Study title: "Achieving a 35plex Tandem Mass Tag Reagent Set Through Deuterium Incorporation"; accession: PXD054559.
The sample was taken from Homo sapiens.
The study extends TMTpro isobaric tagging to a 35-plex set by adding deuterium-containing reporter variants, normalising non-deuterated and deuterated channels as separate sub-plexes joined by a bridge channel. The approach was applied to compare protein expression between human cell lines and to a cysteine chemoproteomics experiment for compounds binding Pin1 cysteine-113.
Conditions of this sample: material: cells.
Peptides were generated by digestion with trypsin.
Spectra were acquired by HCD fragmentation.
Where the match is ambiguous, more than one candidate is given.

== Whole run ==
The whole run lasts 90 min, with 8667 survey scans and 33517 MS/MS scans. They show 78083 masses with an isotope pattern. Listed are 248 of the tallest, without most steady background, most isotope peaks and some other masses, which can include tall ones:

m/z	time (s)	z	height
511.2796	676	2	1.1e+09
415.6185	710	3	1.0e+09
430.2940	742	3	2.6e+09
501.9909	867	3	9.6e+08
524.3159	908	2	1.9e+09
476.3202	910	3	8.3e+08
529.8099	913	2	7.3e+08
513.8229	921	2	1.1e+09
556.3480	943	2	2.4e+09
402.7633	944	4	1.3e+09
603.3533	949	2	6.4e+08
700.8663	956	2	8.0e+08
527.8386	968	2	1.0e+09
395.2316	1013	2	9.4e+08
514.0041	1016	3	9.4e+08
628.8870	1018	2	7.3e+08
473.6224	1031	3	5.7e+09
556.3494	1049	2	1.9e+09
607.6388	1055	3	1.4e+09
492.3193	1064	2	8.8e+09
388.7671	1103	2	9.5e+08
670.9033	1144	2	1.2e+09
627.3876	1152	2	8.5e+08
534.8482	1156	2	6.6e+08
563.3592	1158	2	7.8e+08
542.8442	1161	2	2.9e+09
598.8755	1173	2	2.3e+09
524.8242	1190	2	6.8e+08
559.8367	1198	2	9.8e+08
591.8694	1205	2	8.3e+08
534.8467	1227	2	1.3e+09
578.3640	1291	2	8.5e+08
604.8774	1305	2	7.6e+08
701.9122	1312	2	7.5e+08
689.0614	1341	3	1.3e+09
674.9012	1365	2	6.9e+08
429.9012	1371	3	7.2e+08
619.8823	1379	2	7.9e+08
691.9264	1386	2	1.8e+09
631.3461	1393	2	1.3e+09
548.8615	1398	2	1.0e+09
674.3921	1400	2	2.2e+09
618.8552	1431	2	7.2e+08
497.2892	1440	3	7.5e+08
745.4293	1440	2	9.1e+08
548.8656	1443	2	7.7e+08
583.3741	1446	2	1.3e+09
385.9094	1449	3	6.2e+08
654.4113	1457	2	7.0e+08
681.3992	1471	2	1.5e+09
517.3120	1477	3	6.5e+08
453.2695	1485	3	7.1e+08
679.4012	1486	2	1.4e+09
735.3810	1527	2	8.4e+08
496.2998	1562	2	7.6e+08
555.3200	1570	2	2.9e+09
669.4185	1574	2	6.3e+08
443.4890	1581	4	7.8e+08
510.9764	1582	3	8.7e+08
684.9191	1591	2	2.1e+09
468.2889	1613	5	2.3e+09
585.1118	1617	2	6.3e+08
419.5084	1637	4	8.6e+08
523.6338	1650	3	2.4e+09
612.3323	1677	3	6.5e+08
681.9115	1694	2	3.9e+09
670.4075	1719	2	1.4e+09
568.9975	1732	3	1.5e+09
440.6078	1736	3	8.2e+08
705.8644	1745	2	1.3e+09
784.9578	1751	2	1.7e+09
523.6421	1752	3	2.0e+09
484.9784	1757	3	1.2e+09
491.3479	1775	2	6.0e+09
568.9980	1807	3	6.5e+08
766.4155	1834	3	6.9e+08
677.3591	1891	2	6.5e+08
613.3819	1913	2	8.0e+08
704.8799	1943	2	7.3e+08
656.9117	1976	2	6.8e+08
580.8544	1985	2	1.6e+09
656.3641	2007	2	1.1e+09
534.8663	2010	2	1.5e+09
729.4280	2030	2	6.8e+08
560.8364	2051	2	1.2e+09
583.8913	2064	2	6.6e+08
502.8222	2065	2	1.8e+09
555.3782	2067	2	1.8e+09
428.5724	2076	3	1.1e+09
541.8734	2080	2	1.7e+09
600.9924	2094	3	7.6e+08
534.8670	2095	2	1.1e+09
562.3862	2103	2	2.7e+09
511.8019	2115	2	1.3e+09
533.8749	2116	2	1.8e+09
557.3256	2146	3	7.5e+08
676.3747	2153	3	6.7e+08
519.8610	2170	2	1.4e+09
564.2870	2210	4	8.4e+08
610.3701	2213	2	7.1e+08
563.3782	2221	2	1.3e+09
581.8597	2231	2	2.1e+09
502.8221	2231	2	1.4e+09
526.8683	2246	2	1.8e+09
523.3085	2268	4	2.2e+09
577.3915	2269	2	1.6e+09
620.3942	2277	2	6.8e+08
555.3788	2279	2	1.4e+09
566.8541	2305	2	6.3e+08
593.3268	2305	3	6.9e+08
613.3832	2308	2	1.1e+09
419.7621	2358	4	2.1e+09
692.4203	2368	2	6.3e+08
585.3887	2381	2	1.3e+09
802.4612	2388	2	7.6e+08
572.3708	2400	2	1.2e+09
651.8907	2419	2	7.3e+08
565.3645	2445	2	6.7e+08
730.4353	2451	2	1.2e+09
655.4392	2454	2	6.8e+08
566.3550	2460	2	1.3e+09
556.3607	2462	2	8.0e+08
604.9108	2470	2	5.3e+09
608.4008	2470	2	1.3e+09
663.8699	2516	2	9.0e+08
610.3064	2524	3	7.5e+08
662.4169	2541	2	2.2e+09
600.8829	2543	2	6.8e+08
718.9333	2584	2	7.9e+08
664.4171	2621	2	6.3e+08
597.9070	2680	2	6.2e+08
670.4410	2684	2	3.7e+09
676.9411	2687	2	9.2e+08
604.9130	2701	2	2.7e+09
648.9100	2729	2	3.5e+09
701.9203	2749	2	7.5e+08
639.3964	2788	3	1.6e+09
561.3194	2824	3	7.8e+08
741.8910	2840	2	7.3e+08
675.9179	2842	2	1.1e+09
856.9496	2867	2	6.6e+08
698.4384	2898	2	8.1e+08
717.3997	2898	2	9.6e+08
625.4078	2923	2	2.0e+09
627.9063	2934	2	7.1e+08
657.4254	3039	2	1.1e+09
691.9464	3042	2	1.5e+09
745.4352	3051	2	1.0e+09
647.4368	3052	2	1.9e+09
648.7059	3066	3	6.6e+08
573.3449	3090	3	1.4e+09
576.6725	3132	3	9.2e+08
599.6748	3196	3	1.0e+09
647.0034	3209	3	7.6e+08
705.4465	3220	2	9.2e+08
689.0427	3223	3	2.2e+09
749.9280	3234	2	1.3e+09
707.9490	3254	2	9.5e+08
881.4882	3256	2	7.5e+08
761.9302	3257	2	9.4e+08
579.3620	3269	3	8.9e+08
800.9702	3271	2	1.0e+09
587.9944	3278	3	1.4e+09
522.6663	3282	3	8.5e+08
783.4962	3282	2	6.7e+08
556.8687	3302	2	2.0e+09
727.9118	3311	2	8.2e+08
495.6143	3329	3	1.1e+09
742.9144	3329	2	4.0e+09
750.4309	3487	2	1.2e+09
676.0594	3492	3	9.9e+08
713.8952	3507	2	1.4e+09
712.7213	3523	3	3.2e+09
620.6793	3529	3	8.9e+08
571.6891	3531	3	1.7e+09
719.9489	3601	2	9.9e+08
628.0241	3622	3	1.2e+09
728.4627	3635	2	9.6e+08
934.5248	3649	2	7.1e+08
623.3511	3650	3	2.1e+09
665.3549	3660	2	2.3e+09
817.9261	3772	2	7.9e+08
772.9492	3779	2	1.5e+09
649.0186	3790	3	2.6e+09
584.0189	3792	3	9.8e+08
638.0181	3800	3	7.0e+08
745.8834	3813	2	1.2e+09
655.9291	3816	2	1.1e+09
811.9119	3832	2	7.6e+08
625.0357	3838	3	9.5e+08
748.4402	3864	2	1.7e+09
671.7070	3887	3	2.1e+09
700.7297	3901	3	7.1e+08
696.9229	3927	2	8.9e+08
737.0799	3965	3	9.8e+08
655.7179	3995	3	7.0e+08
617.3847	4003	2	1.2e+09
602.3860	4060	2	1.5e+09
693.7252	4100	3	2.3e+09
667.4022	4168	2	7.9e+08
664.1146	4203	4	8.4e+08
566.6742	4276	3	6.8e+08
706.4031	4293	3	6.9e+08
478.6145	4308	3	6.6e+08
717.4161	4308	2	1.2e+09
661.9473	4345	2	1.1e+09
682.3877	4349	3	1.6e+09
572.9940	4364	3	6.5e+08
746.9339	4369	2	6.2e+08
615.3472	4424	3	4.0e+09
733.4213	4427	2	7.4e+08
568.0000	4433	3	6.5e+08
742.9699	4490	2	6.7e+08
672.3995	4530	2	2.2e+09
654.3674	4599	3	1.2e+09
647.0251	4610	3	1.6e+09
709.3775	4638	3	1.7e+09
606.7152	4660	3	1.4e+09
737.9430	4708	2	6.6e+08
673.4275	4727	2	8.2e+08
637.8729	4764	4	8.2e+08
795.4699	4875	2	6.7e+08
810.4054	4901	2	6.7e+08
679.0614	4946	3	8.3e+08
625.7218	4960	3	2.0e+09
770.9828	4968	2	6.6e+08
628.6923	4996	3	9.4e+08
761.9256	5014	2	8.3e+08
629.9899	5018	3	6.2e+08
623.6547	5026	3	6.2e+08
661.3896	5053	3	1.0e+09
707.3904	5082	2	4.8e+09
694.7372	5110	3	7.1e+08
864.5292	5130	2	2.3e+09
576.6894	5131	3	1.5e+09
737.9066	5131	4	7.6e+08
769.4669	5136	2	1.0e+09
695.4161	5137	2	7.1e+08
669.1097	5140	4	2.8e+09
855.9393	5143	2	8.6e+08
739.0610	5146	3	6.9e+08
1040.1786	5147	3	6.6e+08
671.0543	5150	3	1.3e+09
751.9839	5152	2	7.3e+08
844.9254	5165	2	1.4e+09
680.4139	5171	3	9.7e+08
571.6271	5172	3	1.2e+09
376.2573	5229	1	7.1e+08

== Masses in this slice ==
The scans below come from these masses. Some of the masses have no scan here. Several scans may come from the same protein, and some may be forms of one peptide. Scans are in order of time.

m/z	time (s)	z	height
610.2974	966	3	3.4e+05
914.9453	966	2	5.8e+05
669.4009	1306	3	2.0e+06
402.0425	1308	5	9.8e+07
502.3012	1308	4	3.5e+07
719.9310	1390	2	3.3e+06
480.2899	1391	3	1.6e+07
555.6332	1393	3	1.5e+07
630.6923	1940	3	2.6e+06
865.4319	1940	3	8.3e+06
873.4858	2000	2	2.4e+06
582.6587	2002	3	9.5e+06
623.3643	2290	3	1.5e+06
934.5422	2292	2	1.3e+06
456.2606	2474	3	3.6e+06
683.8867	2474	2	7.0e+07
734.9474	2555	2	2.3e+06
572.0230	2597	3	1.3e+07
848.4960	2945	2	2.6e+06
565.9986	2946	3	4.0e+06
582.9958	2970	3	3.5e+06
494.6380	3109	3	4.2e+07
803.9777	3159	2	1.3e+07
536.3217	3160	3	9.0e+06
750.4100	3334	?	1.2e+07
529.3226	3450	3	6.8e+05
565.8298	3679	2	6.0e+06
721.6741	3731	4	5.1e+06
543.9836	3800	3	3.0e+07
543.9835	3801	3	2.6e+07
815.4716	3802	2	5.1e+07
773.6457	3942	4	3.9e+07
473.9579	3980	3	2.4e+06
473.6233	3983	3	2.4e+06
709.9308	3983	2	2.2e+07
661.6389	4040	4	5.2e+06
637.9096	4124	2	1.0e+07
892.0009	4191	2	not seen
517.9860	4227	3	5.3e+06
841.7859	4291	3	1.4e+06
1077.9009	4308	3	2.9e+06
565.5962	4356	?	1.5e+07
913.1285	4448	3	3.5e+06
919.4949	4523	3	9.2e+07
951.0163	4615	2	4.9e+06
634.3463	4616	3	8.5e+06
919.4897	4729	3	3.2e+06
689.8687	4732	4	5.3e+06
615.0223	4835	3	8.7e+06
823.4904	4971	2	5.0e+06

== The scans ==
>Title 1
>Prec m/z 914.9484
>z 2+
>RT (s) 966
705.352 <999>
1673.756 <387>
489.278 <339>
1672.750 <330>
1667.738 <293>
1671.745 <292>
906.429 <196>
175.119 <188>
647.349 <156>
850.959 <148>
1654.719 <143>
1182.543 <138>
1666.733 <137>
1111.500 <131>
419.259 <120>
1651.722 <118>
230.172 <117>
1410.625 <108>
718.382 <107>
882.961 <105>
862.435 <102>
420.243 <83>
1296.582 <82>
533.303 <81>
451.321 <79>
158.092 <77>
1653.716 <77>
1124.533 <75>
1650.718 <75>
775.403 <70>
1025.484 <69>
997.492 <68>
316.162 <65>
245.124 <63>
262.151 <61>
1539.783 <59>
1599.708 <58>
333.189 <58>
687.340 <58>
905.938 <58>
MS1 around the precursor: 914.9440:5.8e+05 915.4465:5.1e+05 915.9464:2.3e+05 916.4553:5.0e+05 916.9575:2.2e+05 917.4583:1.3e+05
Explained peaks:
158.092 y1-NH3
175.119 y1
245.124 y2-NH3
262.151 y2
316.162 y3-NH3
333.189 y3
419.259 b1
489.278 y5
533.303 b2
647.349 b3
687.340 y7-H2O
705.352 y7
718.382 b4
775.403 b5
862.435 b6
905.938 precursor-H2O++
906.429 precursor-NH3++
1111.500 y11
1124.533 b8
1182.543 y12
1296.582 y13
1410.625 y14
Putative IDs:
#1 (tmtpro)-NNNAGSFDSEGVASR [highly likely]

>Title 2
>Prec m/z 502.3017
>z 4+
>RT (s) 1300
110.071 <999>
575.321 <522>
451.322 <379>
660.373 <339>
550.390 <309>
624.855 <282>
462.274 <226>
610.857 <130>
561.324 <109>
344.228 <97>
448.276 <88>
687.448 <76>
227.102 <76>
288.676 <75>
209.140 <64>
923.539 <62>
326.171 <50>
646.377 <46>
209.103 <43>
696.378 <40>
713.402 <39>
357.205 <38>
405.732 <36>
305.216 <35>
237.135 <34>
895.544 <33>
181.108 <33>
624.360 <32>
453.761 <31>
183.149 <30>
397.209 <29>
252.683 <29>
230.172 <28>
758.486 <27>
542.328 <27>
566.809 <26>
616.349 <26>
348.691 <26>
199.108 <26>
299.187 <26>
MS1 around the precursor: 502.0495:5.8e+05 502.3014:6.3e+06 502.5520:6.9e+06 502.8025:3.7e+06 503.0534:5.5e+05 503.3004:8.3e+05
Explained peaks:
110.071 imm H
181.108 internal-AH-CO
199.108 internal-PE-CO
209.103 internal-AH
209.140 internal-HV-CO
227.102 internal-PE
237.135 internal-HV
288.676 b2++
305.216 whole tag
326.171 internal-PEV
344.228 y3++
348.691 b3-NH3++
357.205 b3++
397.209 internal-PEVA
405.732 b4++
451.322 y1
453.761 b5-NH3++
462.274 b5++
542.328 y7++
550.390 y2
566.809 b7-NH3++
575.321 b7++
624.855 b8++
660.373 b9++
687.448 y3
696.378 b3-NH3
713.402 b3
758.486 y4
895.544 a5
923.539 b5
Putative IDs:
#1 (tmtpro)-RDHPLPEVAHVK(tmtpro) [almost certain]

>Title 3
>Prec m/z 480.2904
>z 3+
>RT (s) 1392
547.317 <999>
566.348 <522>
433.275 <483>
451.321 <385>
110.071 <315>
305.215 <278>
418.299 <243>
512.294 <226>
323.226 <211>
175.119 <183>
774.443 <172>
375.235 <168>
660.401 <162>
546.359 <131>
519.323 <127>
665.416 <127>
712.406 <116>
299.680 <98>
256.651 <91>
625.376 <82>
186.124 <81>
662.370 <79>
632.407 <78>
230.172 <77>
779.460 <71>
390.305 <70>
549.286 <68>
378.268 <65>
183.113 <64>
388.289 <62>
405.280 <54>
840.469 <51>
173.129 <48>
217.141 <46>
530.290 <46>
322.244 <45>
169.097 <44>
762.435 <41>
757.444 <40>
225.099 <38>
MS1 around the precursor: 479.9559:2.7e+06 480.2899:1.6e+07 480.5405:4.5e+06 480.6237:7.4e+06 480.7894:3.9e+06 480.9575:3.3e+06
Explained peaks:
305.215 whole tag
405.280 a1
433.275 b1
451.321 y1
519.323 a2
530.290 b2-NH3
547.317 b2
566.348 y2
632.407 a3
660.401 b3
665.416 y3
762.435 y4-NH3
774.443 b4
779.460 y4
Putative IDs:
#1 (tmtpro)-QNLNVDK(tmtpro) [almost certain]

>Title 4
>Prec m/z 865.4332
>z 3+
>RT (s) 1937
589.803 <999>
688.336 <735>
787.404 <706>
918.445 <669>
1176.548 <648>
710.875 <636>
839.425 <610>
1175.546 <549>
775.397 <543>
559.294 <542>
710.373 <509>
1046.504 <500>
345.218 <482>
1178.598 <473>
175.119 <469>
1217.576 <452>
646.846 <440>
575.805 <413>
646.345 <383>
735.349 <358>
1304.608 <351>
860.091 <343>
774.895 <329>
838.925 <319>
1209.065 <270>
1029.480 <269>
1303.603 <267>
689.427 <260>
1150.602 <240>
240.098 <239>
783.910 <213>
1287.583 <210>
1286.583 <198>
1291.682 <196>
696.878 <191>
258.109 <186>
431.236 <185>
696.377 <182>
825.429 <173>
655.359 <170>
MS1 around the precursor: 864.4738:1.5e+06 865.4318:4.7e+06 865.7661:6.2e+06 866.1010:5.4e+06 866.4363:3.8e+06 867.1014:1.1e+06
Explained peaks:
175.119 y1
240.098 internal-QE-H2O
258.109 internal-QE
345.218 b3++
431.236 y3
559.294 y4
589.803 b8++
646.345 b9++
646.846 b9++ iso1
688.336 y5
689.427 b3
710.373 b10++
710.875 b10++ iso1
774.895 b11++
775.397 b11++ iso1
787.404 y6
838.925 b12++
839.425 b12++ iso1
918.445 y7
1029.480 y8-NH3
1046.504 y8
1150.602 a8
1175.546 y9
1176.548 y9 iso1
1178.598 b8
1286.583 y10-NH3
1287.583 y10-NH3 iso1
1291.682 b9
1303.603 y10
1304.608 y10 iso1
Putative IDs:
#1 (tmtpro)-RLDGESSELQEQMVEQQQR [almost certain]

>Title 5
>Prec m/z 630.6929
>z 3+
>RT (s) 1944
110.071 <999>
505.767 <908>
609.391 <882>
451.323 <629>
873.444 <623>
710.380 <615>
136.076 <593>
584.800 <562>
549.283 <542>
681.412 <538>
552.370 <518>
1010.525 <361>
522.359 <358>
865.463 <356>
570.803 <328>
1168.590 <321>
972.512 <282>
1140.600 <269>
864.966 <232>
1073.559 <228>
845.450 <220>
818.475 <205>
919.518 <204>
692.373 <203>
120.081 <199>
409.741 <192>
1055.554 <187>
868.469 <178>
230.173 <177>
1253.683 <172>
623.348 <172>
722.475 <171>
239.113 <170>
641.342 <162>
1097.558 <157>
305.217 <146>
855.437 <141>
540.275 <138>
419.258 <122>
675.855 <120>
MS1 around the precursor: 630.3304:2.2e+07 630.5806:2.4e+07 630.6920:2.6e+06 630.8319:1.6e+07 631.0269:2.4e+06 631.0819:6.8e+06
Explained peaks:
120.081 imm F
305.217 whole tag
451.323 y1
505.767 b6++
522.359 y2
540.275 b7-H2O++
549.283 b7++
584.800 b8++
609.391 y3
641.342 b9++
675.855 b10-H2O++
722.475 y4
1010.525 b6
1097.558 b7
1140.600 a8
1168.590 b8
Putative IDs:
#1 (tmtpro)-RDAFTDSAISAK(tmtpro) [almost certain]

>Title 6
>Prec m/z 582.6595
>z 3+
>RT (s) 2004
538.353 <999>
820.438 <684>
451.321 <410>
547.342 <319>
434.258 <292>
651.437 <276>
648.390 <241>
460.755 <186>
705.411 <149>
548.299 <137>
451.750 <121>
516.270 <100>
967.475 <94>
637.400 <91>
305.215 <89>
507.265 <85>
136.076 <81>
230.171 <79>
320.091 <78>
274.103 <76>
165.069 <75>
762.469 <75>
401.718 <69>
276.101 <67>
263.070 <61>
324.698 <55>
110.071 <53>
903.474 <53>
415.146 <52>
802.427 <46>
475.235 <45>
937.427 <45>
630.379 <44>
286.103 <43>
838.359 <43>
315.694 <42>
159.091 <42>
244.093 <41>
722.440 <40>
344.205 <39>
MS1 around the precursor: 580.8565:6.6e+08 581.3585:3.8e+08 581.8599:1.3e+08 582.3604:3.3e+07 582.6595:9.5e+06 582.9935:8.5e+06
Explained peaks:
263.070 internal-DM(ox)
274.103 internal-TGD
276.101 internal-M(ox)Q
305.215 whole tag
320.091 internal-GDM(ox)
434.258 b1
451.321 y1
538.353 y2
547.342 b2
630.379 b3-H2O
648.390 b3
651.437 y3
705.411 b4
762.469 y4-NH3
802.427 b5-H2O
820.438 b5
903.474 b6-CH4SO
967.475 b6
Putative IDs:
#1 (tmtpro)-ELTGDM(ox)QLSK(tmtpro) [almost certain]

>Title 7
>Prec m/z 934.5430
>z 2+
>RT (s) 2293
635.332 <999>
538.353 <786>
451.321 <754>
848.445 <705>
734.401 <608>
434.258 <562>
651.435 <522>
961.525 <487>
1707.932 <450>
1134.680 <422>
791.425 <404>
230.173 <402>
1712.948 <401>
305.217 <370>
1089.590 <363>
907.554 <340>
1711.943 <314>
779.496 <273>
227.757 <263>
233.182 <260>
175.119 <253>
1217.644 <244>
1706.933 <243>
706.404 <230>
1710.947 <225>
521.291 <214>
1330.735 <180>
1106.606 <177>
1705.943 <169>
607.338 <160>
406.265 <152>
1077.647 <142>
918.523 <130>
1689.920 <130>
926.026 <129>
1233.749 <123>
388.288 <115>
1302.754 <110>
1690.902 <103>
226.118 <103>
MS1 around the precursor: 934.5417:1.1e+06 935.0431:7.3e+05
Explained peaks:
305.217 whole tag
406.265 a1
434.258 b1
451.321 y1
521.291 b2
538.353 y2
607.338 a3
635.332 b3
651.435 y3
706.404 a4
734.401 b4
779.496 y4
791.425 b5
848.445 b6
907.554 y5
926.026 precursor-NH3++
961.525 b7
1089.590 b8
1134.680 y8
1217.644 b9
1233.749 y9
1330.735 b10
Putative IDs:
#1 (tmtpro)-ESNVGGIQQLSK(tmtpro) [almost certain]

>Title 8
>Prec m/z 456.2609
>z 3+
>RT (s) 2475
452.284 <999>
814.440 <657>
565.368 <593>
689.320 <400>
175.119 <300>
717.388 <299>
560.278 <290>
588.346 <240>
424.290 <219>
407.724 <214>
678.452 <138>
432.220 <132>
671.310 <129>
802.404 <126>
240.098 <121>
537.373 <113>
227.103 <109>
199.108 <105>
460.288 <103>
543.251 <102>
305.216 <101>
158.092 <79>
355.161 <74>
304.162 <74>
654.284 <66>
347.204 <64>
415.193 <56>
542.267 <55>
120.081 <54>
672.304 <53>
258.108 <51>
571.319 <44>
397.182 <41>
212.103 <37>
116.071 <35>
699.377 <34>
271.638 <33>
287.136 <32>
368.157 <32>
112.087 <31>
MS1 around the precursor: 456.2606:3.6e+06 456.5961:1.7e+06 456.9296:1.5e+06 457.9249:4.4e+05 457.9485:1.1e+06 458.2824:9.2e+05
Explained peaks:
112.087 imm R-NH3
120.081 imm F
158.092 y1-NH3
175.119 y1
240.098 internal-EQ-H2O
258.108 internal-EQ
271.638 y4-H2O++
287.136 y2-NH3
304.162 y2
305.216 whole tag
415.193 y3-NH3
424.290 a1
432.220 y3
452.284 b1
537.373 a2
542.267 y4-H2O
543.251 y4-NH3
560.278 y4
565.368 b2
671.310 y5-H2O
678.452 b3
689.320 y5
802.404 y6
Putative IDs:
#1 (tmtpro)-FILEQQER [almost certain]

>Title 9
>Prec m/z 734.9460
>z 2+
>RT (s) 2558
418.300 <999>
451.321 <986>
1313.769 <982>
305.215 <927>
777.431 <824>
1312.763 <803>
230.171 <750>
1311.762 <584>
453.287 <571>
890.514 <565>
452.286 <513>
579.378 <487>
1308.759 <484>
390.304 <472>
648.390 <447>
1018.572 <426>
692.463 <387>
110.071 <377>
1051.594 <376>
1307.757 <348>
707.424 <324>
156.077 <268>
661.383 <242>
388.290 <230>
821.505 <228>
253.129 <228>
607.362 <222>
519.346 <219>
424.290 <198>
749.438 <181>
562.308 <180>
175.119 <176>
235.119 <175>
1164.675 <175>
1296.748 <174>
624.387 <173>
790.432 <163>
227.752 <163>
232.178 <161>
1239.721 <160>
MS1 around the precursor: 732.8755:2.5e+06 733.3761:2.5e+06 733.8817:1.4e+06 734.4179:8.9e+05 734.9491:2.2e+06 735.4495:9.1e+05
Explained peaks:
305.215 whole tag
390.304 a1
418.300 b1
451.321 y1
519.346 b2
579.378 y2
648.390 b3
692.463 y3
749.438 a4
777.431 b4
821.505 y4
890.514 b5
1018.572 b6
1051.594 y6
Putative IDs:
#1 (tmtpro)-LTEELQK(tmtpro) [about even]
#2 (tmtpro)-ITEELQK(tmtpro) [about even]
These differ only by I and L, which have the same mass.

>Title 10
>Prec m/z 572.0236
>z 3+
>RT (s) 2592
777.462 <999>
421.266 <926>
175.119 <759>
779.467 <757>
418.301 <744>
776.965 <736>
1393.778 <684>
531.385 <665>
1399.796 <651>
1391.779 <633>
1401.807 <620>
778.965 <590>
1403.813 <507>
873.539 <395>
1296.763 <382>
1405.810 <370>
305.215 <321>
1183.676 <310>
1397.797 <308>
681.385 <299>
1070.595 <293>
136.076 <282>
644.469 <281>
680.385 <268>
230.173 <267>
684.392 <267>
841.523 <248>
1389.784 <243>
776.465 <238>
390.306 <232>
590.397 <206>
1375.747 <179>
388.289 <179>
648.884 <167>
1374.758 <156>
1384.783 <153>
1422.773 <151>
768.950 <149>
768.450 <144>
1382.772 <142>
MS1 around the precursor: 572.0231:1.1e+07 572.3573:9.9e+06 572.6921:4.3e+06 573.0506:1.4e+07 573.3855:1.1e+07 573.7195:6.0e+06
Explained peaks:
136.076 imm Y
175.119 y1
305.215 whole tag
390.306 a1
418.301 b1
421.266 y4++
531.385 b2
590.397 y2-NH3
644.469 b3
648.884 y8++
841.523 y4
873.539 b5
1070.595 y6
1183.676 y7
1296.763 y8
Putative IDs:
#1 (tmtpro)-ILINDAYK(tmtpro)R [almost certain]

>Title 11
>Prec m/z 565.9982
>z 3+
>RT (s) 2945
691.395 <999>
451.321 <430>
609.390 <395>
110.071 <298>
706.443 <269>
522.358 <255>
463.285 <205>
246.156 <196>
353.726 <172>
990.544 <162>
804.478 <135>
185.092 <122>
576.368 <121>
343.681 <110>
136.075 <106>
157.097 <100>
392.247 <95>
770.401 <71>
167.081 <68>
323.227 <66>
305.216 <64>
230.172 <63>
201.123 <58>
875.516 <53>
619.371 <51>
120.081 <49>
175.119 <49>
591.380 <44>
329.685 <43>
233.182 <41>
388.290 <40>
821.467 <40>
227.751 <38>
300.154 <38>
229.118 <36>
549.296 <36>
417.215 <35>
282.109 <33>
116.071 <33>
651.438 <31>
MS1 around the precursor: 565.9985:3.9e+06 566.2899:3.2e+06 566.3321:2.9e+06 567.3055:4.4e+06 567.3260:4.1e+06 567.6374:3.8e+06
Explained peaks:
157.097 internal-PS-CO
167.081 internal-PS-H2O
185.092 internal-PS
201.123 internal-LD-CO
229.118 internal-LD
300.154 internal-ALD
305.216 whole tag
353.726 y4++
392.247 b1
451.321 y1
463.285 b2
522.358 y2
576.368 b3
591.380 y3-H2O
609.390 y3
691.395 b4
706.443 y4
804.478 b5
821.467 y5
875.516 b6
990.544 b7
Putative IDs:
#1 (tmtpro)-SALDLADPSAK(tmtpro) [almost certain]

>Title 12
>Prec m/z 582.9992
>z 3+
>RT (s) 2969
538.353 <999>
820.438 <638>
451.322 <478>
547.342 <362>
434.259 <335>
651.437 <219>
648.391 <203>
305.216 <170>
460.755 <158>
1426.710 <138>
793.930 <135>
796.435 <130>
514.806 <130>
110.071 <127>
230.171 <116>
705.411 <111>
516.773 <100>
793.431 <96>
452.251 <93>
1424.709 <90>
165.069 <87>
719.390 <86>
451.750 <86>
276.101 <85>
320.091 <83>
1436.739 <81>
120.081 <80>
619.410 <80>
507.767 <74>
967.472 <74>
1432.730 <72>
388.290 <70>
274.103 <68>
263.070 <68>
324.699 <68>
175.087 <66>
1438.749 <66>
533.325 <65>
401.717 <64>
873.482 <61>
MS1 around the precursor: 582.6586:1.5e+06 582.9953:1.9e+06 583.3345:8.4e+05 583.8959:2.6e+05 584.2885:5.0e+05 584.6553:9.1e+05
Explained peaks:
263.070 internal-DM(ox)
274.103 internal-TGD
276.101 internal-M(ox)Q
305.216 whole tag
320.091 internal-GDM(ox)
434.259 b1
451.322 y1
538.353 y2
547.342 b2
648.391 b3
651.437 y3
705.411 b4
820.438 b5
873.482 precursor++
967.472 b6
Putative IDs:
#1 (tmtpro)-ELTGDM(ox)QLSK(tmtpro) with an M+1 precursor [highly likely]

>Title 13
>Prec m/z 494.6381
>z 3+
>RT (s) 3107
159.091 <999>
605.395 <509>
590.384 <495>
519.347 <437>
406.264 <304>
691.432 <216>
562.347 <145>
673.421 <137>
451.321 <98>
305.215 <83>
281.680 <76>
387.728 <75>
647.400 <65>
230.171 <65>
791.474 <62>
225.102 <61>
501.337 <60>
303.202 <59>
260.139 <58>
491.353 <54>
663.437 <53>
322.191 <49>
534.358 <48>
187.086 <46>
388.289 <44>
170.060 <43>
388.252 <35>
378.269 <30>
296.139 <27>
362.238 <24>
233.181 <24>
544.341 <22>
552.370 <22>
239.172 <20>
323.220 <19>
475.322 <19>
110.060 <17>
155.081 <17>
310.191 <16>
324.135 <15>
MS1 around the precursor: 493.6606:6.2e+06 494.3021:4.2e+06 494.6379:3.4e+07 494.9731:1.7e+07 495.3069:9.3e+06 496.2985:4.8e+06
Explained peaks:
155.081 internal-AT(-h2o)
159.091 imm W
303.202 y3++
305.215 whole tag
378.269 a1
387.728 y4-NH3++
406.264 b1
451.321 y1
491.353 a2
501.337 b2-H2O
519.347 b2
534.358 y2
590.384 b3
605.395 y3
663.437 a4
673.421 b4-H2O
691.432 b4
791.474 y4
Putative IDs:
#1 (tmtpro)-TLATWAT(-h2o)K(tmtpro) [highly likely]

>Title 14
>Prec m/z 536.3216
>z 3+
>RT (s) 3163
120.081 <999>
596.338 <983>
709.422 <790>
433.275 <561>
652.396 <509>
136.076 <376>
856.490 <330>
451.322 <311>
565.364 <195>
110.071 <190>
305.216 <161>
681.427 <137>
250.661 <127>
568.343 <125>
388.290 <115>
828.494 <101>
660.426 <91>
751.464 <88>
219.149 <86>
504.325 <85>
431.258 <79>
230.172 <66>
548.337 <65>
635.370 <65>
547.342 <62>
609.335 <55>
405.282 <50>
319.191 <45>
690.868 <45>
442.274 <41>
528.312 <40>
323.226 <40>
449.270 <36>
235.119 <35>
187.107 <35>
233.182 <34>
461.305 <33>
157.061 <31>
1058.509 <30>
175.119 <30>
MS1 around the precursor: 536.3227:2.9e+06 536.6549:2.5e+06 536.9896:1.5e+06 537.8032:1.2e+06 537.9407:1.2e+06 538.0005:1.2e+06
Explained peaks:
120.081 imm F
136.076 imm Y
187.107 internal-VS
305.216 whole tag
405.282 a1
433.275 b1
451.322 y1
548.337 y2-NH3
565.364 y2
568.343 a2
596.338 b2
635.370 y3-NH3
652.396 y3
681.427 a3
709.422 b3
751.464 y4
828.494 a4
856.490 b4
Putative IDs:
#1 (tmtpro)-QYLFVSNK(tmtpro) [almost certain]

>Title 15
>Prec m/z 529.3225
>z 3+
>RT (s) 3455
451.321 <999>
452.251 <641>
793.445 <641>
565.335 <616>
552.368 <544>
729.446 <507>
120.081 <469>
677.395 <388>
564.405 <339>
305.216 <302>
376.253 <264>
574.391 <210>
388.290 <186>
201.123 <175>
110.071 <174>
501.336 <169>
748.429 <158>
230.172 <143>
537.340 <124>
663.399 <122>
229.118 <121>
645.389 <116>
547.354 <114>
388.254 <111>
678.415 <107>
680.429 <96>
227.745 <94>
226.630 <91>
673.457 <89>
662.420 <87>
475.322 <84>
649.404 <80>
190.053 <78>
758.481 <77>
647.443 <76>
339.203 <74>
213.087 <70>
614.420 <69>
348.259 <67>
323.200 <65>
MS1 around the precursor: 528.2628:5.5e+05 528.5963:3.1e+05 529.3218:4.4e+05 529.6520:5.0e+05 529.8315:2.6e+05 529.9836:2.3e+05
Explained peaks:
201.123 internal-LD-CO
229.118 internal-LD
305.216 whole tag
388.254 y4-H2O++
451.321 y1
452.251 b1
501.336 b2-CH4SO
537.340 a2
552.368 y2
565.335 b2
614.420 b3-CH4SO
662.420 y3-H2O
663.399 y3-NH3
678.415 b3
680.429 y3
729.446 b4-CH4SO
793.445 b4
Putative IDs:
#1 (tmtpro)-M(ox)LLDLQTK(tmtpro) [almost certain]

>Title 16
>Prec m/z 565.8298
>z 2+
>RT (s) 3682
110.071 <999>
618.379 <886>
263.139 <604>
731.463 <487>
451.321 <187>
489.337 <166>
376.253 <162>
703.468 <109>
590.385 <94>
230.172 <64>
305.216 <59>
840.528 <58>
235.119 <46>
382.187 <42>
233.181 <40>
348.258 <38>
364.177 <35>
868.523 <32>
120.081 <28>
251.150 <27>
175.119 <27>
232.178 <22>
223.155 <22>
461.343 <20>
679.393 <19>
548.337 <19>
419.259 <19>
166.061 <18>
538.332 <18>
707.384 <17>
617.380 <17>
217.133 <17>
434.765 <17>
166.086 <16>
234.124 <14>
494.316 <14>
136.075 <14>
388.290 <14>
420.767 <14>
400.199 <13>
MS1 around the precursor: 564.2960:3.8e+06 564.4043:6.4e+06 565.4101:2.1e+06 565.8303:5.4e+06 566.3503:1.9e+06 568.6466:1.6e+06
Explained peaks:
110.071 imm H
120.081 imm F
166.086 y1
223.155 internal-LH-CO
235.119 internal-HP
251.150 internal-LH
263.139 y2
305.216 whole tag
348.258 a1
376.253 b1
382.187 y3-H2O
400.199 y3
434.765 b5++
461.343 a2
489.337 b2
590.385 a3
618.379 b3
703.468 a4
731.463 b4
840.528 a5
868.523 b5
Putative IDs:
#1 (tmtpro)-ALELHPF [almost certain]

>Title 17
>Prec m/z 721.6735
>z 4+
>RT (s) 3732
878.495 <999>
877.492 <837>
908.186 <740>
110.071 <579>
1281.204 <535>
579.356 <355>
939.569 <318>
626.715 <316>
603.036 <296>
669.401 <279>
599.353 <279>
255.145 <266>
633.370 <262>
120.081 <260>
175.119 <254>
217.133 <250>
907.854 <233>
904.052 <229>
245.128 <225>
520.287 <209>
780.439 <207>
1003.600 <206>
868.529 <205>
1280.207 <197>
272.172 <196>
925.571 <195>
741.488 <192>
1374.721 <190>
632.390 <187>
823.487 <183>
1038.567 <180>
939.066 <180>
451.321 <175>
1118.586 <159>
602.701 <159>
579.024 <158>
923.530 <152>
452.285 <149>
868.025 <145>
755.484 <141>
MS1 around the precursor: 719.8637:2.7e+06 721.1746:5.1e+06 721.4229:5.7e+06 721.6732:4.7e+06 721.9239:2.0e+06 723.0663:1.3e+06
Explained peaks:
120.081 imm F
175.119 y1
255.145 y2-NH3
272.172 y2
520.287 y4
579.024 b11+++
579.356 b11+++ iso1
602.701 b12+++
603.036 b12+++ iso1
633.370 y5
780.439 y6
868.025 b11++
868.529 b11++ iso1
877.492 y7
878.495 y7 iso1
939.066 b13++
939.569 b13++ iso1
Putative IDs:
#1 (tmtpro)-K(tmtpro)APPRPGPVPEAAQ(deam)PFLFTPR with an M+1 precursor [about even]
#2 (tmtpro)-K(tmtpro)APPRPGPVPEAAQPFLFTPR with an M+2 precursor [about even]
A deamidated peptide is hard to tell from a heavier isotope of the unmodified one.

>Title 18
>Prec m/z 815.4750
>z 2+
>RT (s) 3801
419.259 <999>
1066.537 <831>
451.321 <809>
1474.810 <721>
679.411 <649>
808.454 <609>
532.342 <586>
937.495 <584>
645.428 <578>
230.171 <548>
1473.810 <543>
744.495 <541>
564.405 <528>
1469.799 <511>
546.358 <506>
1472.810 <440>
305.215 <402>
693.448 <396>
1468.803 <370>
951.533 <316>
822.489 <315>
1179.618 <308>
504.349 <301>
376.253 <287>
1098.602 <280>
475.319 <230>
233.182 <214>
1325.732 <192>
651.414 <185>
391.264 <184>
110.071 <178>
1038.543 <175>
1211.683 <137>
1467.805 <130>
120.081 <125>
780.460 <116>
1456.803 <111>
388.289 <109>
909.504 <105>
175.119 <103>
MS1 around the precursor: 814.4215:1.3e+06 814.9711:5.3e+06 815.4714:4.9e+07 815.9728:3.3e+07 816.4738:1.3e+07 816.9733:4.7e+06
Explained peaks:
120.081 imm F
305.215 whole tag
391.264 a1
419.259 b1
451.321 y1
504.349 a2
532.342 b2
564.405 y2
651.414 a3
679.411 b3
693.448 y3
780.460 a4
808.454 b4
822.489 y4
909.504 a5
937.495 b5
951.533 y5
1038.543 a6
1066.537 b6
1098.602 y6
1179.618 b7
1211.683 y7
Putative IDs:
#1 (tmtpro)-NLFEEELK(tmtpro) [almost certain]

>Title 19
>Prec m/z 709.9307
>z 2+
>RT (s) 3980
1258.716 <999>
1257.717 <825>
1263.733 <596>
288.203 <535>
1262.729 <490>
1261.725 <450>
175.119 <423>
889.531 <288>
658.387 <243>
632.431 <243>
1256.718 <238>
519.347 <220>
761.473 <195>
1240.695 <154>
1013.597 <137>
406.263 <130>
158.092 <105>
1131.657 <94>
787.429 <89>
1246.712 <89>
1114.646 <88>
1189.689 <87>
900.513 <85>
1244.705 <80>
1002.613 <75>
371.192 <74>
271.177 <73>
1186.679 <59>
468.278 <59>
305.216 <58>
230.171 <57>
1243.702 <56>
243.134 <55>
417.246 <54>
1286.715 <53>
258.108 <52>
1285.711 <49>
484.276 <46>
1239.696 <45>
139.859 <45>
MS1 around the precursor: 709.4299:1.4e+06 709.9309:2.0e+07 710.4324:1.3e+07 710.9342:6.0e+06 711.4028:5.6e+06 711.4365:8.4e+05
Explained peaks:
158.092 y1-NH3
175.119 y1
271.177 y2-NH3
288.203 y2
305.216 whole tag
371.192 internal-IEQ
406.263 b1
417.246 y3
484.276 internal-LIEQ
519.347 b2
632.431 b3
658.387 y5
761.473 b4
787.429 y6
889.531 b5
900.513 y7
1002.613 b6
1013.597 y8
1131.657 b7
Putative IDs:
#1 (tmtpro)-TLIEQIELR [almost certain]

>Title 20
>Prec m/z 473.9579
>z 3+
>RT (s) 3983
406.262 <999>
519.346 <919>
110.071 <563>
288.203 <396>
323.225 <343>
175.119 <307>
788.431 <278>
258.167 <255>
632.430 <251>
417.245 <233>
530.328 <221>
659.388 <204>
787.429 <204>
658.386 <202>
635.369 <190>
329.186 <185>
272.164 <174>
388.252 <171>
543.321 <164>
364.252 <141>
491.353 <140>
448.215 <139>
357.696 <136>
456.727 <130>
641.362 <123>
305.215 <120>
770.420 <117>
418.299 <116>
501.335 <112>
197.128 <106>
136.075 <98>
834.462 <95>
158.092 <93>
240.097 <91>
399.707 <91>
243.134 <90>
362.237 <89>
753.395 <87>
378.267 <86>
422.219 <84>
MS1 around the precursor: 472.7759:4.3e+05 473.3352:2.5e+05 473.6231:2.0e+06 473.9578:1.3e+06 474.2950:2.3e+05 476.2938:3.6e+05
Explained peaks:
158.092 y1-NH3
175.119 y1
243.134 internal-IE
288.203 y2
305.215 whole tag
378.267 a1
406.262 b1
417.245 y3
491.353 a2
501.335 b2-H2O
519.346 b2
530.328 y4
632.430 b3
641.362 y5-NH3
658.386 y5
659.388 y5 iso1
787.429 y6
788.431 y6 iso1
Putative IDs:
#1 (tmtpro)-TLIEQIELR with an M+1 precursor [almost certain]

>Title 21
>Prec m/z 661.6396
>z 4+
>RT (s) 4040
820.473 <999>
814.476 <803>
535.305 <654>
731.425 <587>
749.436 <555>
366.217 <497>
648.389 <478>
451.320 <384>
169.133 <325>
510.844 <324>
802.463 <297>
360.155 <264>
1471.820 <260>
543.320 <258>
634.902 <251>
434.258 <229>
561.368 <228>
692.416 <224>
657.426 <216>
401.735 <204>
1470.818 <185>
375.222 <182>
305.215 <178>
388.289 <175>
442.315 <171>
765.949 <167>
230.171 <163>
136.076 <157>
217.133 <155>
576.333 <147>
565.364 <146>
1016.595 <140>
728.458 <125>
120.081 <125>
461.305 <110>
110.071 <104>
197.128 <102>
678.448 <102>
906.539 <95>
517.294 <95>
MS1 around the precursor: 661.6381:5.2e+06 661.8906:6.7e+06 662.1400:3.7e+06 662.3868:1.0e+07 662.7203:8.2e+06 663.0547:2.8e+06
Explained peaks:
110.071 imm H
120.081 imm F
169.133 internal-PV-CO
197.128 internal-PV
305.215 whole tag
360.155 internal-PFD
434.258 b1
442.315 y2++
451.320 y1
510.844 y3++
517.294 b2-H2O
535.305 b2
543.320 y8+++
561.368 y4++
634.902 y5++
648.389 b3
692.416 y6++
731.425 b4-H2O
749.436 b4
765.949 y7++
802.463 b5-H2O
814.476 y8++
820.473 b5
1016.595 b7
Putative IDs:
#1 (tmtpro)-ETITAPVPFDFTHK(tmtpro)K(tmtpro) [almost certain]

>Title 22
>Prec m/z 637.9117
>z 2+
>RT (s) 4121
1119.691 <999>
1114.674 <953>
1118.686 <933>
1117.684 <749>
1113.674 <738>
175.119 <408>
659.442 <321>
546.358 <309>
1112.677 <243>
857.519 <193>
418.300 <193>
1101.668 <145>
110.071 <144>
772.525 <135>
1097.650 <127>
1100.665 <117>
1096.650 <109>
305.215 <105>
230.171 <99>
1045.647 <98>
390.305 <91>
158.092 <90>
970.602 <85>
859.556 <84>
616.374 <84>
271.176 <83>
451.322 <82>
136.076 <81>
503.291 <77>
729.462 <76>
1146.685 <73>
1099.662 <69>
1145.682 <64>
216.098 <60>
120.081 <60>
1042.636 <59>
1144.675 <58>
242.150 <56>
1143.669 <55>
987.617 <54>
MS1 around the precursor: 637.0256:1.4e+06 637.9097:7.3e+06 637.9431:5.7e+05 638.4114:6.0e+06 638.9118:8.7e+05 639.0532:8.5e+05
Explained peaks:
158.092 y1-NH3
175.119 y1
271.176 y2-NH3
305.215 whole tag
390.305 a1
418.300 b1
503.291 y4
546.358 b2
616.374 y5
659.442 b3
729.462 y6
772.525 b4
857.519 y7
859.556 b5
987.617 b6
Putative IDs:
#1 (tmtpro)-LQLLSQIR [almost certain]

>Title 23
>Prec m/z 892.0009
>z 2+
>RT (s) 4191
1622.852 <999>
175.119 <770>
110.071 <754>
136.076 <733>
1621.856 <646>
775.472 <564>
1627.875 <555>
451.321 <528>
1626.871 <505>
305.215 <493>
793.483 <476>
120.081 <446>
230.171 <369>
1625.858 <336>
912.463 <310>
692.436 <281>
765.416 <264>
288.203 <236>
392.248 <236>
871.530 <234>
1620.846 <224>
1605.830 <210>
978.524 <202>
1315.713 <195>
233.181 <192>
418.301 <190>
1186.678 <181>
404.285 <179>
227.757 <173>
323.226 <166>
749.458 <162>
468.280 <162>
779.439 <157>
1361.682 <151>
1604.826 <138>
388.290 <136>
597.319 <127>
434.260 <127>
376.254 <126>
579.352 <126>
Explained peaks:
136.076 imm Y
175.119 y1
288.203 y2
305.215 whole tag
468.280 b1
597.319 b2
765.416 b4-H2O
871.530 y7
912.463 b5
1186.678 y10
1315.713 y11
Putative IDs:
#1 (tmtpro)-YESVELTQQLLR [highly likely]

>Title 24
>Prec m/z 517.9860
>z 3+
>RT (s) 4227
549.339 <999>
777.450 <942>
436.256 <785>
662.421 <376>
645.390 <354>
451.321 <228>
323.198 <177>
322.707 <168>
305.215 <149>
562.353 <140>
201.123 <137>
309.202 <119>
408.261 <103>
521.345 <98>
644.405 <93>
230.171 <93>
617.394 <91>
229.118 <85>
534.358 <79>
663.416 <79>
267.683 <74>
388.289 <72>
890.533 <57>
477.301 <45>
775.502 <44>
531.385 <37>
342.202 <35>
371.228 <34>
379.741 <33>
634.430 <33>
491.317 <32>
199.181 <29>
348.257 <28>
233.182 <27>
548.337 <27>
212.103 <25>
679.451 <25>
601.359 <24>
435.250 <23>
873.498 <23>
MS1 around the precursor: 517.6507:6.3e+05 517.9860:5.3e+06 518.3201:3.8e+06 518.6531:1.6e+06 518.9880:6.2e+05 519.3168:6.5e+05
Explained peaks:
201.123 internal-LD-CO
212.103 internal-QT(-h2o)
229.118 internal-LD
267.683 y2++
305.215 whole tag
322.707 y3-H2O++
323.198 y3-NH3++
342.202 internal-LLD
379.741 y4-NH3++
408.261 a1
436.256 b1
451.321 y1
521.345 a2
534.358 y2
549.339 b2
634.430 a3
644.405 y3-H2O
645.390 y3-NH3
662.421 b3
775.502 y4
777.450 b4
873.498 y5-NH3
890.533 b5
Putative IDs:
#1 (tmtpro)-MLLDLQT(-h2o)K(tmtpro) [highly likely]

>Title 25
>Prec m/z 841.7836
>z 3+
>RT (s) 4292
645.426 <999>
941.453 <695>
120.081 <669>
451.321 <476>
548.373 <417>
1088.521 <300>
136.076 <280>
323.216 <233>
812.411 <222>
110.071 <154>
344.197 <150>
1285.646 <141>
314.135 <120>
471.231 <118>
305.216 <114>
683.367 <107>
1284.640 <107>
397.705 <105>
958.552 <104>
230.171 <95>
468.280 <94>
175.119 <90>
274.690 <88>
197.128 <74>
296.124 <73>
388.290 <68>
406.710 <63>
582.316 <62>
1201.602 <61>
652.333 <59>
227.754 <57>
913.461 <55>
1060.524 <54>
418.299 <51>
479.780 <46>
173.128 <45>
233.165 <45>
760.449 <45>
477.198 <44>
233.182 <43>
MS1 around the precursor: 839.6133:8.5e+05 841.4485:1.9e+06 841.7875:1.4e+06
Explained peaks:
120.081 imm F
136.076 imm Y
274.690 y2++
296.124 internal-PTD-H2O
305.216 whole tag
314.135 internal-PTD
323.216 y3++
451.321 y1
468.280 b1
477.198 internal-YPTD
479.780 y6++
548.373 y2
582.316 b2
645.426 y3
683.367 b3
760.449 y4
812.411 b4
913.461 a5
941.453 b5
958.552 y6
1060.524 a6
1088.521 b6
1201.602 b7
1284.640 b8-H2O
1285.646 b8-H2O iso1
Putative IDs:
#1 (tmtpro)-YNTEEFITVYPTDPPK(tmtpro) with an M+1 precursor [almost certain]

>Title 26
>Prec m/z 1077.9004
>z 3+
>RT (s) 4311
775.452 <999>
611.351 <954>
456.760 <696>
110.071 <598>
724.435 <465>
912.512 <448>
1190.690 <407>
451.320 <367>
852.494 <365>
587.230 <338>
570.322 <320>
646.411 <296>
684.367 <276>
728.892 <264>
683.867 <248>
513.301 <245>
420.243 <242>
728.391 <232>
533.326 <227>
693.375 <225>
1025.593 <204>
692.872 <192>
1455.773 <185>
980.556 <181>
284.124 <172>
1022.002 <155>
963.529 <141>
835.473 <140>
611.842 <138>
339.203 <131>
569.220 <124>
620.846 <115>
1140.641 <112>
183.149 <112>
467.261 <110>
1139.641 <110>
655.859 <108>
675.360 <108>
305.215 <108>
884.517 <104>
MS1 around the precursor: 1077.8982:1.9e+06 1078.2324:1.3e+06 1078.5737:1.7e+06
Explained peaks:
110.071 imm H
284.124 internal-PAD
305.215 whole tag
339.203 internal-PLQ
420.243 b1
451.320 y1
456.760 b5++
467.261 internal-PLQQ
513.301 b6++
533.326 b2
570.322 b7++
587.230 internal-PADTSD
611.351 y2
611.842 b8-H2O++
620.846 b8++
646.411 b3
683.867 b10-H2O++
684.367 b10-NH3++
692.872 b10++
693.375 b10++ iso1
724.435 y3
728.391 b11++
728.892 b11++ iso1
775.452 b4
835.473 y4-NH3
852.494 y4
884.517 a5
912.512 b5
963.529 y5-NH3
980.556 y5
1025.593 b6
1139.641 b7
1140.641 b7 iso1
1190.690 y7
1455.773 b11
Putative IDs:
#1 (tmtpro)-DIIEHLNTSGAPADTSDPLQQIC(cam)K(tmtpro) [almost certain]

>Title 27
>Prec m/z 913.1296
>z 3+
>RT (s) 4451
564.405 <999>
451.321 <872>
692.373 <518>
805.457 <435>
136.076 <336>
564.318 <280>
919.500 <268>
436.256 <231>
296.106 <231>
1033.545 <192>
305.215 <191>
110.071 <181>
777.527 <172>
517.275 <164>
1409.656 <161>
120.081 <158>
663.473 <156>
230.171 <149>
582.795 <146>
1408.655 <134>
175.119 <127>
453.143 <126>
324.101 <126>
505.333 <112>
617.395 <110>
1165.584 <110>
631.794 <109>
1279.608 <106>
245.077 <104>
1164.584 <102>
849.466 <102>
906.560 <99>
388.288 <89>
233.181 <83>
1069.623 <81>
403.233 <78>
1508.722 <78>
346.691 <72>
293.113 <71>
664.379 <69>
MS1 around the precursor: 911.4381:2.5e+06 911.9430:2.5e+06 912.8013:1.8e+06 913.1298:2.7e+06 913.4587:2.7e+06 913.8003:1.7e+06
Explained peaks:
136.076 imm Y
245.077 internal-DE
293.113 internal-YE
296.106 internal-C(cam)Y-CO
305.215 whole tag
324.101 internal-C(cam)Y
436.256 b1
451.321 y1
453.143 internal-C(cam)YE
564.318 b2
564.405 y2
663.473 y3
664.379 a3
692.373 b3
805.457 b4
906.560 y5
919.500 b5
1033.545 b6
1069.623 y6
1164.584 b7
1165.584 b7 iso1
1279.608 b8
1408.655 b9
1409.656 b9 iso1
Putative IDs:
#1 (tmtpro)-MQQLNNMDEVC(cam)YENVLK(tmtpro) with an M+1 precursor [almost certain]

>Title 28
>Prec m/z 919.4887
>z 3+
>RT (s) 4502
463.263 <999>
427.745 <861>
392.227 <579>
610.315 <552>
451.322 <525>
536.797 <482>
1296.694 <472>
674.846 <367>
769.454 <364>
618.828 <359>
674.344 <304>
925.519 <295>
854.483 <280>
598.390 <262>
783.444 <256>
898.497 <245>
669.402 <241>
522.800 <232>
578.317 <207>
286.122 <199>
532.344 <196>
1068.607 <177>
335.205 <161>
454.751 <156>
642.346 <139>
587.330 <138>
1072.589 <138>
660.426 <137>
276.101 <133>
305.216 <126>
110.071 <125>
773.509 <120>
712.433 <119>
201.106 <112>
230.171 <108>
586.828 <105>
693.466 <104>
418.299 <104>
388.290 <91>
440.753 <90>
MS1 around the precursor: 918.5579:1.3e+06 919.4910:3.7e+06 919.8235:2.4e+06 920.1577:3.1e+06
Explained peaks:
110.071 imm H
276.101 internal-M(ox)Q
286.122 internal-PMG
305.216 whole tag
335.205 b3++
392.227 b4++
418.299 b1
427.745 b5++
451.322 y1
454.751 b6-NH3++
463.263 b6++
532.344 b2
536.797 b7++
598.390 y2
610.315 b8++
669.402 b3
674.344 b9++
674.846 b9++ iso1
712.433 y3
769.454 y4
783.444 b4
854.483 b5
898.497 y5
925.519 b6
1068.607 y7
1072.589 b7
1296.694 y9
Putative IDs:
#1 (tmtpro)-LNHNAAFM(ox)QIPMGLEGNFK(tmtpro) [almost certain]

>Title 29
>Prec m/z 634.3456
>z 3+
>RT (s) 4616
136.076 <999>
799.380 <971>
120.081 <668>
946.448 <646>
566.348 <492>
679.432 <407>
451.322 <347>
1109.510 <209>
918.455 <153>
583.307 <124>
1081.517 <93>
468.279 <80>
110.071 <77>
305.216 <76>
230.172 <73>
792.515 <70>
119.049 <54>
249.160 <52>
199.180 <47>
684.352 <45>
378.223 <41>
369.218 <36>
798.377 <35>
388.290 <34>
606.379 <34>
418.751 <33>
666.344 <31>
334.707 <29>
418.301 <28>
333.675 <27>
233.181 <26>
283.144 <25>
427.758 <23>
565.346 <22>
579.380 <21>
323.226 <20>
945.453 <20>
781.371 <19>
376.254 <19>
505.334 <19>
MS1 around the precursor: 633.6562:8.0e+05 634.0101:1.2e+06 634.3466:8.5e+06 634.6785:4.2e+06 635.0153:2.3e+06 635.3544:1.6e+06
Explained peaks:
120.081 imm F
136.076 imm Y
305.216 whole tag
451.322 y1
468.279 b1
566.348 y2
583.307 b2
666.344 b3-H2O
679.432 y3
684.352 b3
781.371 b4-H2O
792.515 y4
799.380 b4
918.455 a5
946.448 b5
1081.517 a6
1109.510 b6
Putative IDs:
#1 (tmtpro)-YDTDFYILDK(tmtpro) [almost certain]

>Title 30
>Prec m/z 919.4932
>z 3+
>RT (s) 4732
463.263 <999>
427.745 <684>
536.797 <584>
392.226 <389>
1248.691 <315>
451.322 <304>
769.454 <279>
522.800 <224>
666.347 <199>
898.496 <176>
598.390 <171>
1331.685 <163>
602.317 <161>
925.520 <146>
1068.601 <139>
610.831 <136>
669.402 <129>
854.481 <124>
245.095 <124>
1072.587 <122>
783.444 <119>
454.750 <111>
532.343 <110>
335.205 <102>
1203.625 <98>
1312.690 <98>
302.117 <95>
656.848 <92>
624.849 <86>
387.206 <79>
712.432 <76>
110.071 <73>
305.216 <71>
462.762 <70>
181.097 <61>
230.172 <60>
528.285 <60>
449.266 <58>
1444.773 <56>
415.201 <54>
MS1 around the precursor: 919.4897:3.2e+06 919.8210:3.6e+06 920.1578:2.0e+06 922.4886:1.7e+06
Same precursor as scan 28, but 4 min later. A modification may sit on another residue here, which would move the fragments between the two sites. The peaks in common include that scan's b7, b7++, y1, y2, y3, y4, y5 and y7.
Explained peaks:
110.071 imm H
245.095 internal-PM(ox)
302.117 internal-PM(ox)G
305.216 whole tag
335.205 b3++
392.226 b4++
415.201 internal-IPM(ox)G
427.745 b5++
451.322 y1
454.750 b6-NH3++
463.263 b6++
528.285 b7-NH3++
532.343 b2
536.797 b7++
598.390 y2
602.317 b8++
624.849 y9-CH4SO++
656.848 y9++
666.347 b9++
669.402 b3
712.432 y3
769.454 y4
783.444 b4
854.481 b5
898.496 y5
925.520 b6
1068.601 y7
1072.587 b7
1203.625 b8
1248.691 y9-CH4SO
1312.690 y9
1331.685 b9
1444.773 b10
Putative IDs:
#1 (tmtpro)-LNHNAAFMQIPM(ox)GLEGNFK(tmtpro) [almost certain]

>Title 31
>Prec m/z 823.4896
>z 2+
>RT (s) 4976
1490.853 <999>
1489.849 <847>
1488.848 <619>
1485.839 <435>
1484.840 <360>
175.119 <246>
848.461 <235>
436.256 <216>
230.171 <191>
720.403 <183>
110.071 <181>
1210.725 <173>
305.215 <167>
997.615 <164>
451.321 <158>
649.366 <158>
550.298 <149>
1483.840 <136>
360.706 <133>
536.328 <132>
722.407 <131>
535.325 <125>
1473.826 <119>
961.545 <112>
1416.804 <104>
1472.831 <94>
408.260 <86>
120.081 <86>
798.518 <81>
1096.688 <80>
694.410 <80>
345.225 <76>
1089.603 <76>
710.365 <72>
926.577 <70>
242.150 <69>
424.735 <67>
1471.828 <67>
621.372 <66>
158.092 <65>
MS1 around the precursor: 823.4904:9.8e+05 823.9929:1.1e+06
Explained peaks:
158.092 y1-NH3
175.119 y1
305.215 whole tag
345.225 y3
408.260 a1
436.256 b1
550.298 b2
621.372 a3
649.366 b3
720.403 b4
798.518 y7
848.461 b5
926.577 y8
961.545 b6
997.615 y9
1089.603 b7
1096.688 y10
1210.725 y11
Putative IDs:
#1 (tmtpro)-MNVAQLQLVLGR [almost certain]

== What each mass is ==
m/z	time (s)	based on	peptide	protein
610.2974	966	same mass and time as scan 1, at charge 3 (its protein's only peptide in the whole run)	(tmtpro)-NNNAGSFDSEGVASR	COBL (rests on one peptide)
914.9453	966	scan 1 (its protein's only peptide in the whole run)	(tmtpro)-NNNAGSFDSEGVASR	COBL (rests on one peptide)
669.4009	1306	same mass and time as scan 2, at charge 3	(tmtpro)-RDHPLPEVAHVK(tmtpro)	COX4I1
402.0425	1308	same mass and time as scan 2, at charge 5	(tmtpro)-RDHPLPEVAHVK(tmtpro)	COX4I1
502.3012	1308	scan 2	(tmtpro)-RDHPLPEVAHVK(tmtpro)	COX4I1
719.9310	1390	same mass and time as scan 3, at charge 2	(tmtpro)-QNLNVDK(tmtpro)	HMMR
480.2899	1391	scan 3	(tmtpro)-QNLNVDK(tmtpro)	HMMR
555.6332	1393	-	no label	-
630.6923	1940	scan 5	(tmtpro)-RDAFTDSAISAK(tmtpro)	ATXN2
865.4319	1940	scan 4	(tmtpro)-RLDGESSELQEQMVEQQQR	MYH14
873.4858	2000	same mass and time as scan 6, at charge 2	(tmtpro)-ELTGDM(ox)QLSK(tmtpro)	ASCC3
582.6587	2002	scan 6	(tmtpro)-ELTGDM(ox)QLSK(tmtpro)	ASCC3
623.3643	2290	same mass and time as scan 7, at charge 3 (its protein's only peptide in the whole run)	(tmtpro)-ESNVGGIQQLSK(tmtpro)	CHD9 (rests on one peptide)
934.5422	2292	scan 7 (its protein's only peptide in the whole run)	(tmtpro)-ESNVGGIQQLSK(tmtpro)	CHD9 (rests on one peptide)
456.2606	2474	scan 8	(tmtpro)-FILEQQER	HMMR
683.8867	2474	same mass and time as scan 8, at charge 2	(tmtpro)-FILEQQER	HMMR
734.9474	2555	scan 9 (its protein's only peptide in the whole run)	(tmtpro)-LTEELQK(tmtpro) (I or L uncertain)	CNTRL (or a close relative) (rests on one peptide)
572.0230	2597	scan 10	(tmtpro)-ILINDAYK(tmtpro)R	AFG3L2
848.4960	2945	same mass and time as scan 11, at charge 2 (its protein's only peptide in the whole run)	(tmtpro)-SALDLADPSAK(tmtpro)	TNKS (rests on one peptide)
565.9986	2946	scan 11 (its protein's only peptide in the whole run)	(tmtpro)-SALDLADPSAK(tmtpro)	TNKS (rests on one peptide)
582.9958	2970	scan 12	(tmtpro)-ELTGDM(ox)QLSK(tmtpro) with an M+1 precursor	ASCC3
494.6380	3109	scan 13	(tmtpro)-TLATWAT(-h2o)K(tmtpro)	KPNB1
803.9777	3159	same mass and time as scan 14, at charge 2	(tmtpro)-QYLFVSNK(tmtpro)	COG3
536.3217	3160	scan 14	(tmtpro)-QYLFVSNK(tmtpro)	COG3
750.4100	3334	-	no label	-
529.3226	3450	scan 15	(tmtpro)-M(ox)LLDLQTK(tmtpro)	HMMR
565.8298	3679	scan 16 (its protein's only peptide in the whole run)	(tmtpro)-ALELHPF	SPAG1 (rests on one peptide)
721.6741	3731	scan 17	(tmtpro)-K(tmtpro)APPRPGPVPEAAQ(deam)PFLFTPR with an M+1 precursor (uncertain)	MYH14
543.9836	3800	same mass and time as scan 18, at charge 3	(tmtpro)-NLFEEELK(tmtpro)	HMMR
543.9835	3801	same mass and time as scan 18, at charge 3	(tmtpro)-NLFEEELK(tmtpro)	HMMR
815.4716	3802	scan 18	(tmtpro)-NLFEEELK(tmtpro)	HMMR
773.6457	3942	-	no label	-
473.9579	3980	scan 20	(tmtpro)-TLIEQIELR with an M+1 precursor	COG3
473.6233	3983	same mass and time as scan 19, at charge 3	(tmtpro)-TLIEQIELR	COG3
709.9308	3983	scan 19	(tmtpro)-TLIEQIELR	COG3
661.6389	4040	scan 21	(tmtpro)-ETITAPVPFDFTHK(tmtpro)K(tmtpro)	GFM1
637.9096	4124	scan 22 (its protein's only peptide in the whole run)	(tmtpro)-LQLLSQIR	KAT14 (rests on one peptide)
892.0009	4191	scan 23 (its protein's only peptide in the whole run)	(tmtpro)-YESVELTQQLLR	HINFP (rests on one peptide)
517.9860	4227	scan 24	(tmtpro)-MLLDLQT(-h2o)K(tmtpro)	HMMR
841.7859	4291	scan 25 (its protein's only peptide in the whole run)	(tmtpro)-YNTEEFITVYPTDPPK(tmtpro) with an M+1 precursor	OTULIN (rests on one peptide)
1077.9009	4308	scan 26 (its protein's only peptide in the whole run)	(tmtpro)-DIIEHLNTSGAPADTSDPLQQIC(cam)K(tmtpro)	NUP62 (rests on one peptide)
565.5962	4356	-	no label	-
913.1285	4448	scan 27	(tmtpro)-MQQLNNMDEVC(cam)YENVLK(tmtpro) with an M+1 precursor	ASCC3
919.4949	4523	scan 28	(tmtpro)-LNHNAAFM(ox)QIPMGLEGNFK(tmtpro)	GFM1
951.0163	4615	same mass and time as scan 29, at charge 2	(tmtpro)-YDTDFYILDK(tmtpro)	DARS1
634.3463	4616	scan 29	(tmtpro)-YDTDFYILDK(tmtpro)	DARS1
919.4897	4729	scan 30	(tmtpro)-LNHNAAFMQIPM(ox)GLEGNFK(tmtpro)	GFM1
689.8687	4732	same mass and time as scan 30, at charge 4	(tmtpro)-LNHNAAFMQIPM(ox)GLEGNFK(tmtpro)	GFM1
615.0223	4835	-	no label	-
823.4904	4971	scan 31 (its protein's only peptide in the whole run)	(tmtpro)-MNVAQLQLVLGR	GPSM1 (rests on one peptide)

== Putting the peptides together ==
- Scans 3, 8, 15, 18 and 24: 4 peptides of Hyaluronan mediated motility receptor (HMMR, O75330). These scans cover residues 52-58, 325-332, 372-379 and 511-518 of its 724 residues.
- Scans 4 and 17: 2 peptides of Myosin-14 (MYH14, Q7Z406). These scans cover residues 12-32 and 1076-1094 of its 1995 residues.
- Scans 6, 12 and 27: 2 peptides of Activating signal cointegrator 1 complex subunit 3 (ASCC3, Q8N3C0). These scans cover residues 563-572 and 694-710 of its 2202 residues.
- Scans 14, 19 and 20: 2 peptides of Conserved oligomeric Golgi complex subunit 3 (COG3, Q96JB2). These scans cover residues 161-168 and 309-317 of its 828 residues.
- Scans 21, 28 and 30: 2 peptides of Elongation factor G, mitochondrial (GFM1, Q96RP9). These scans cover residues 194-212 and 527-541 of its 751 residues.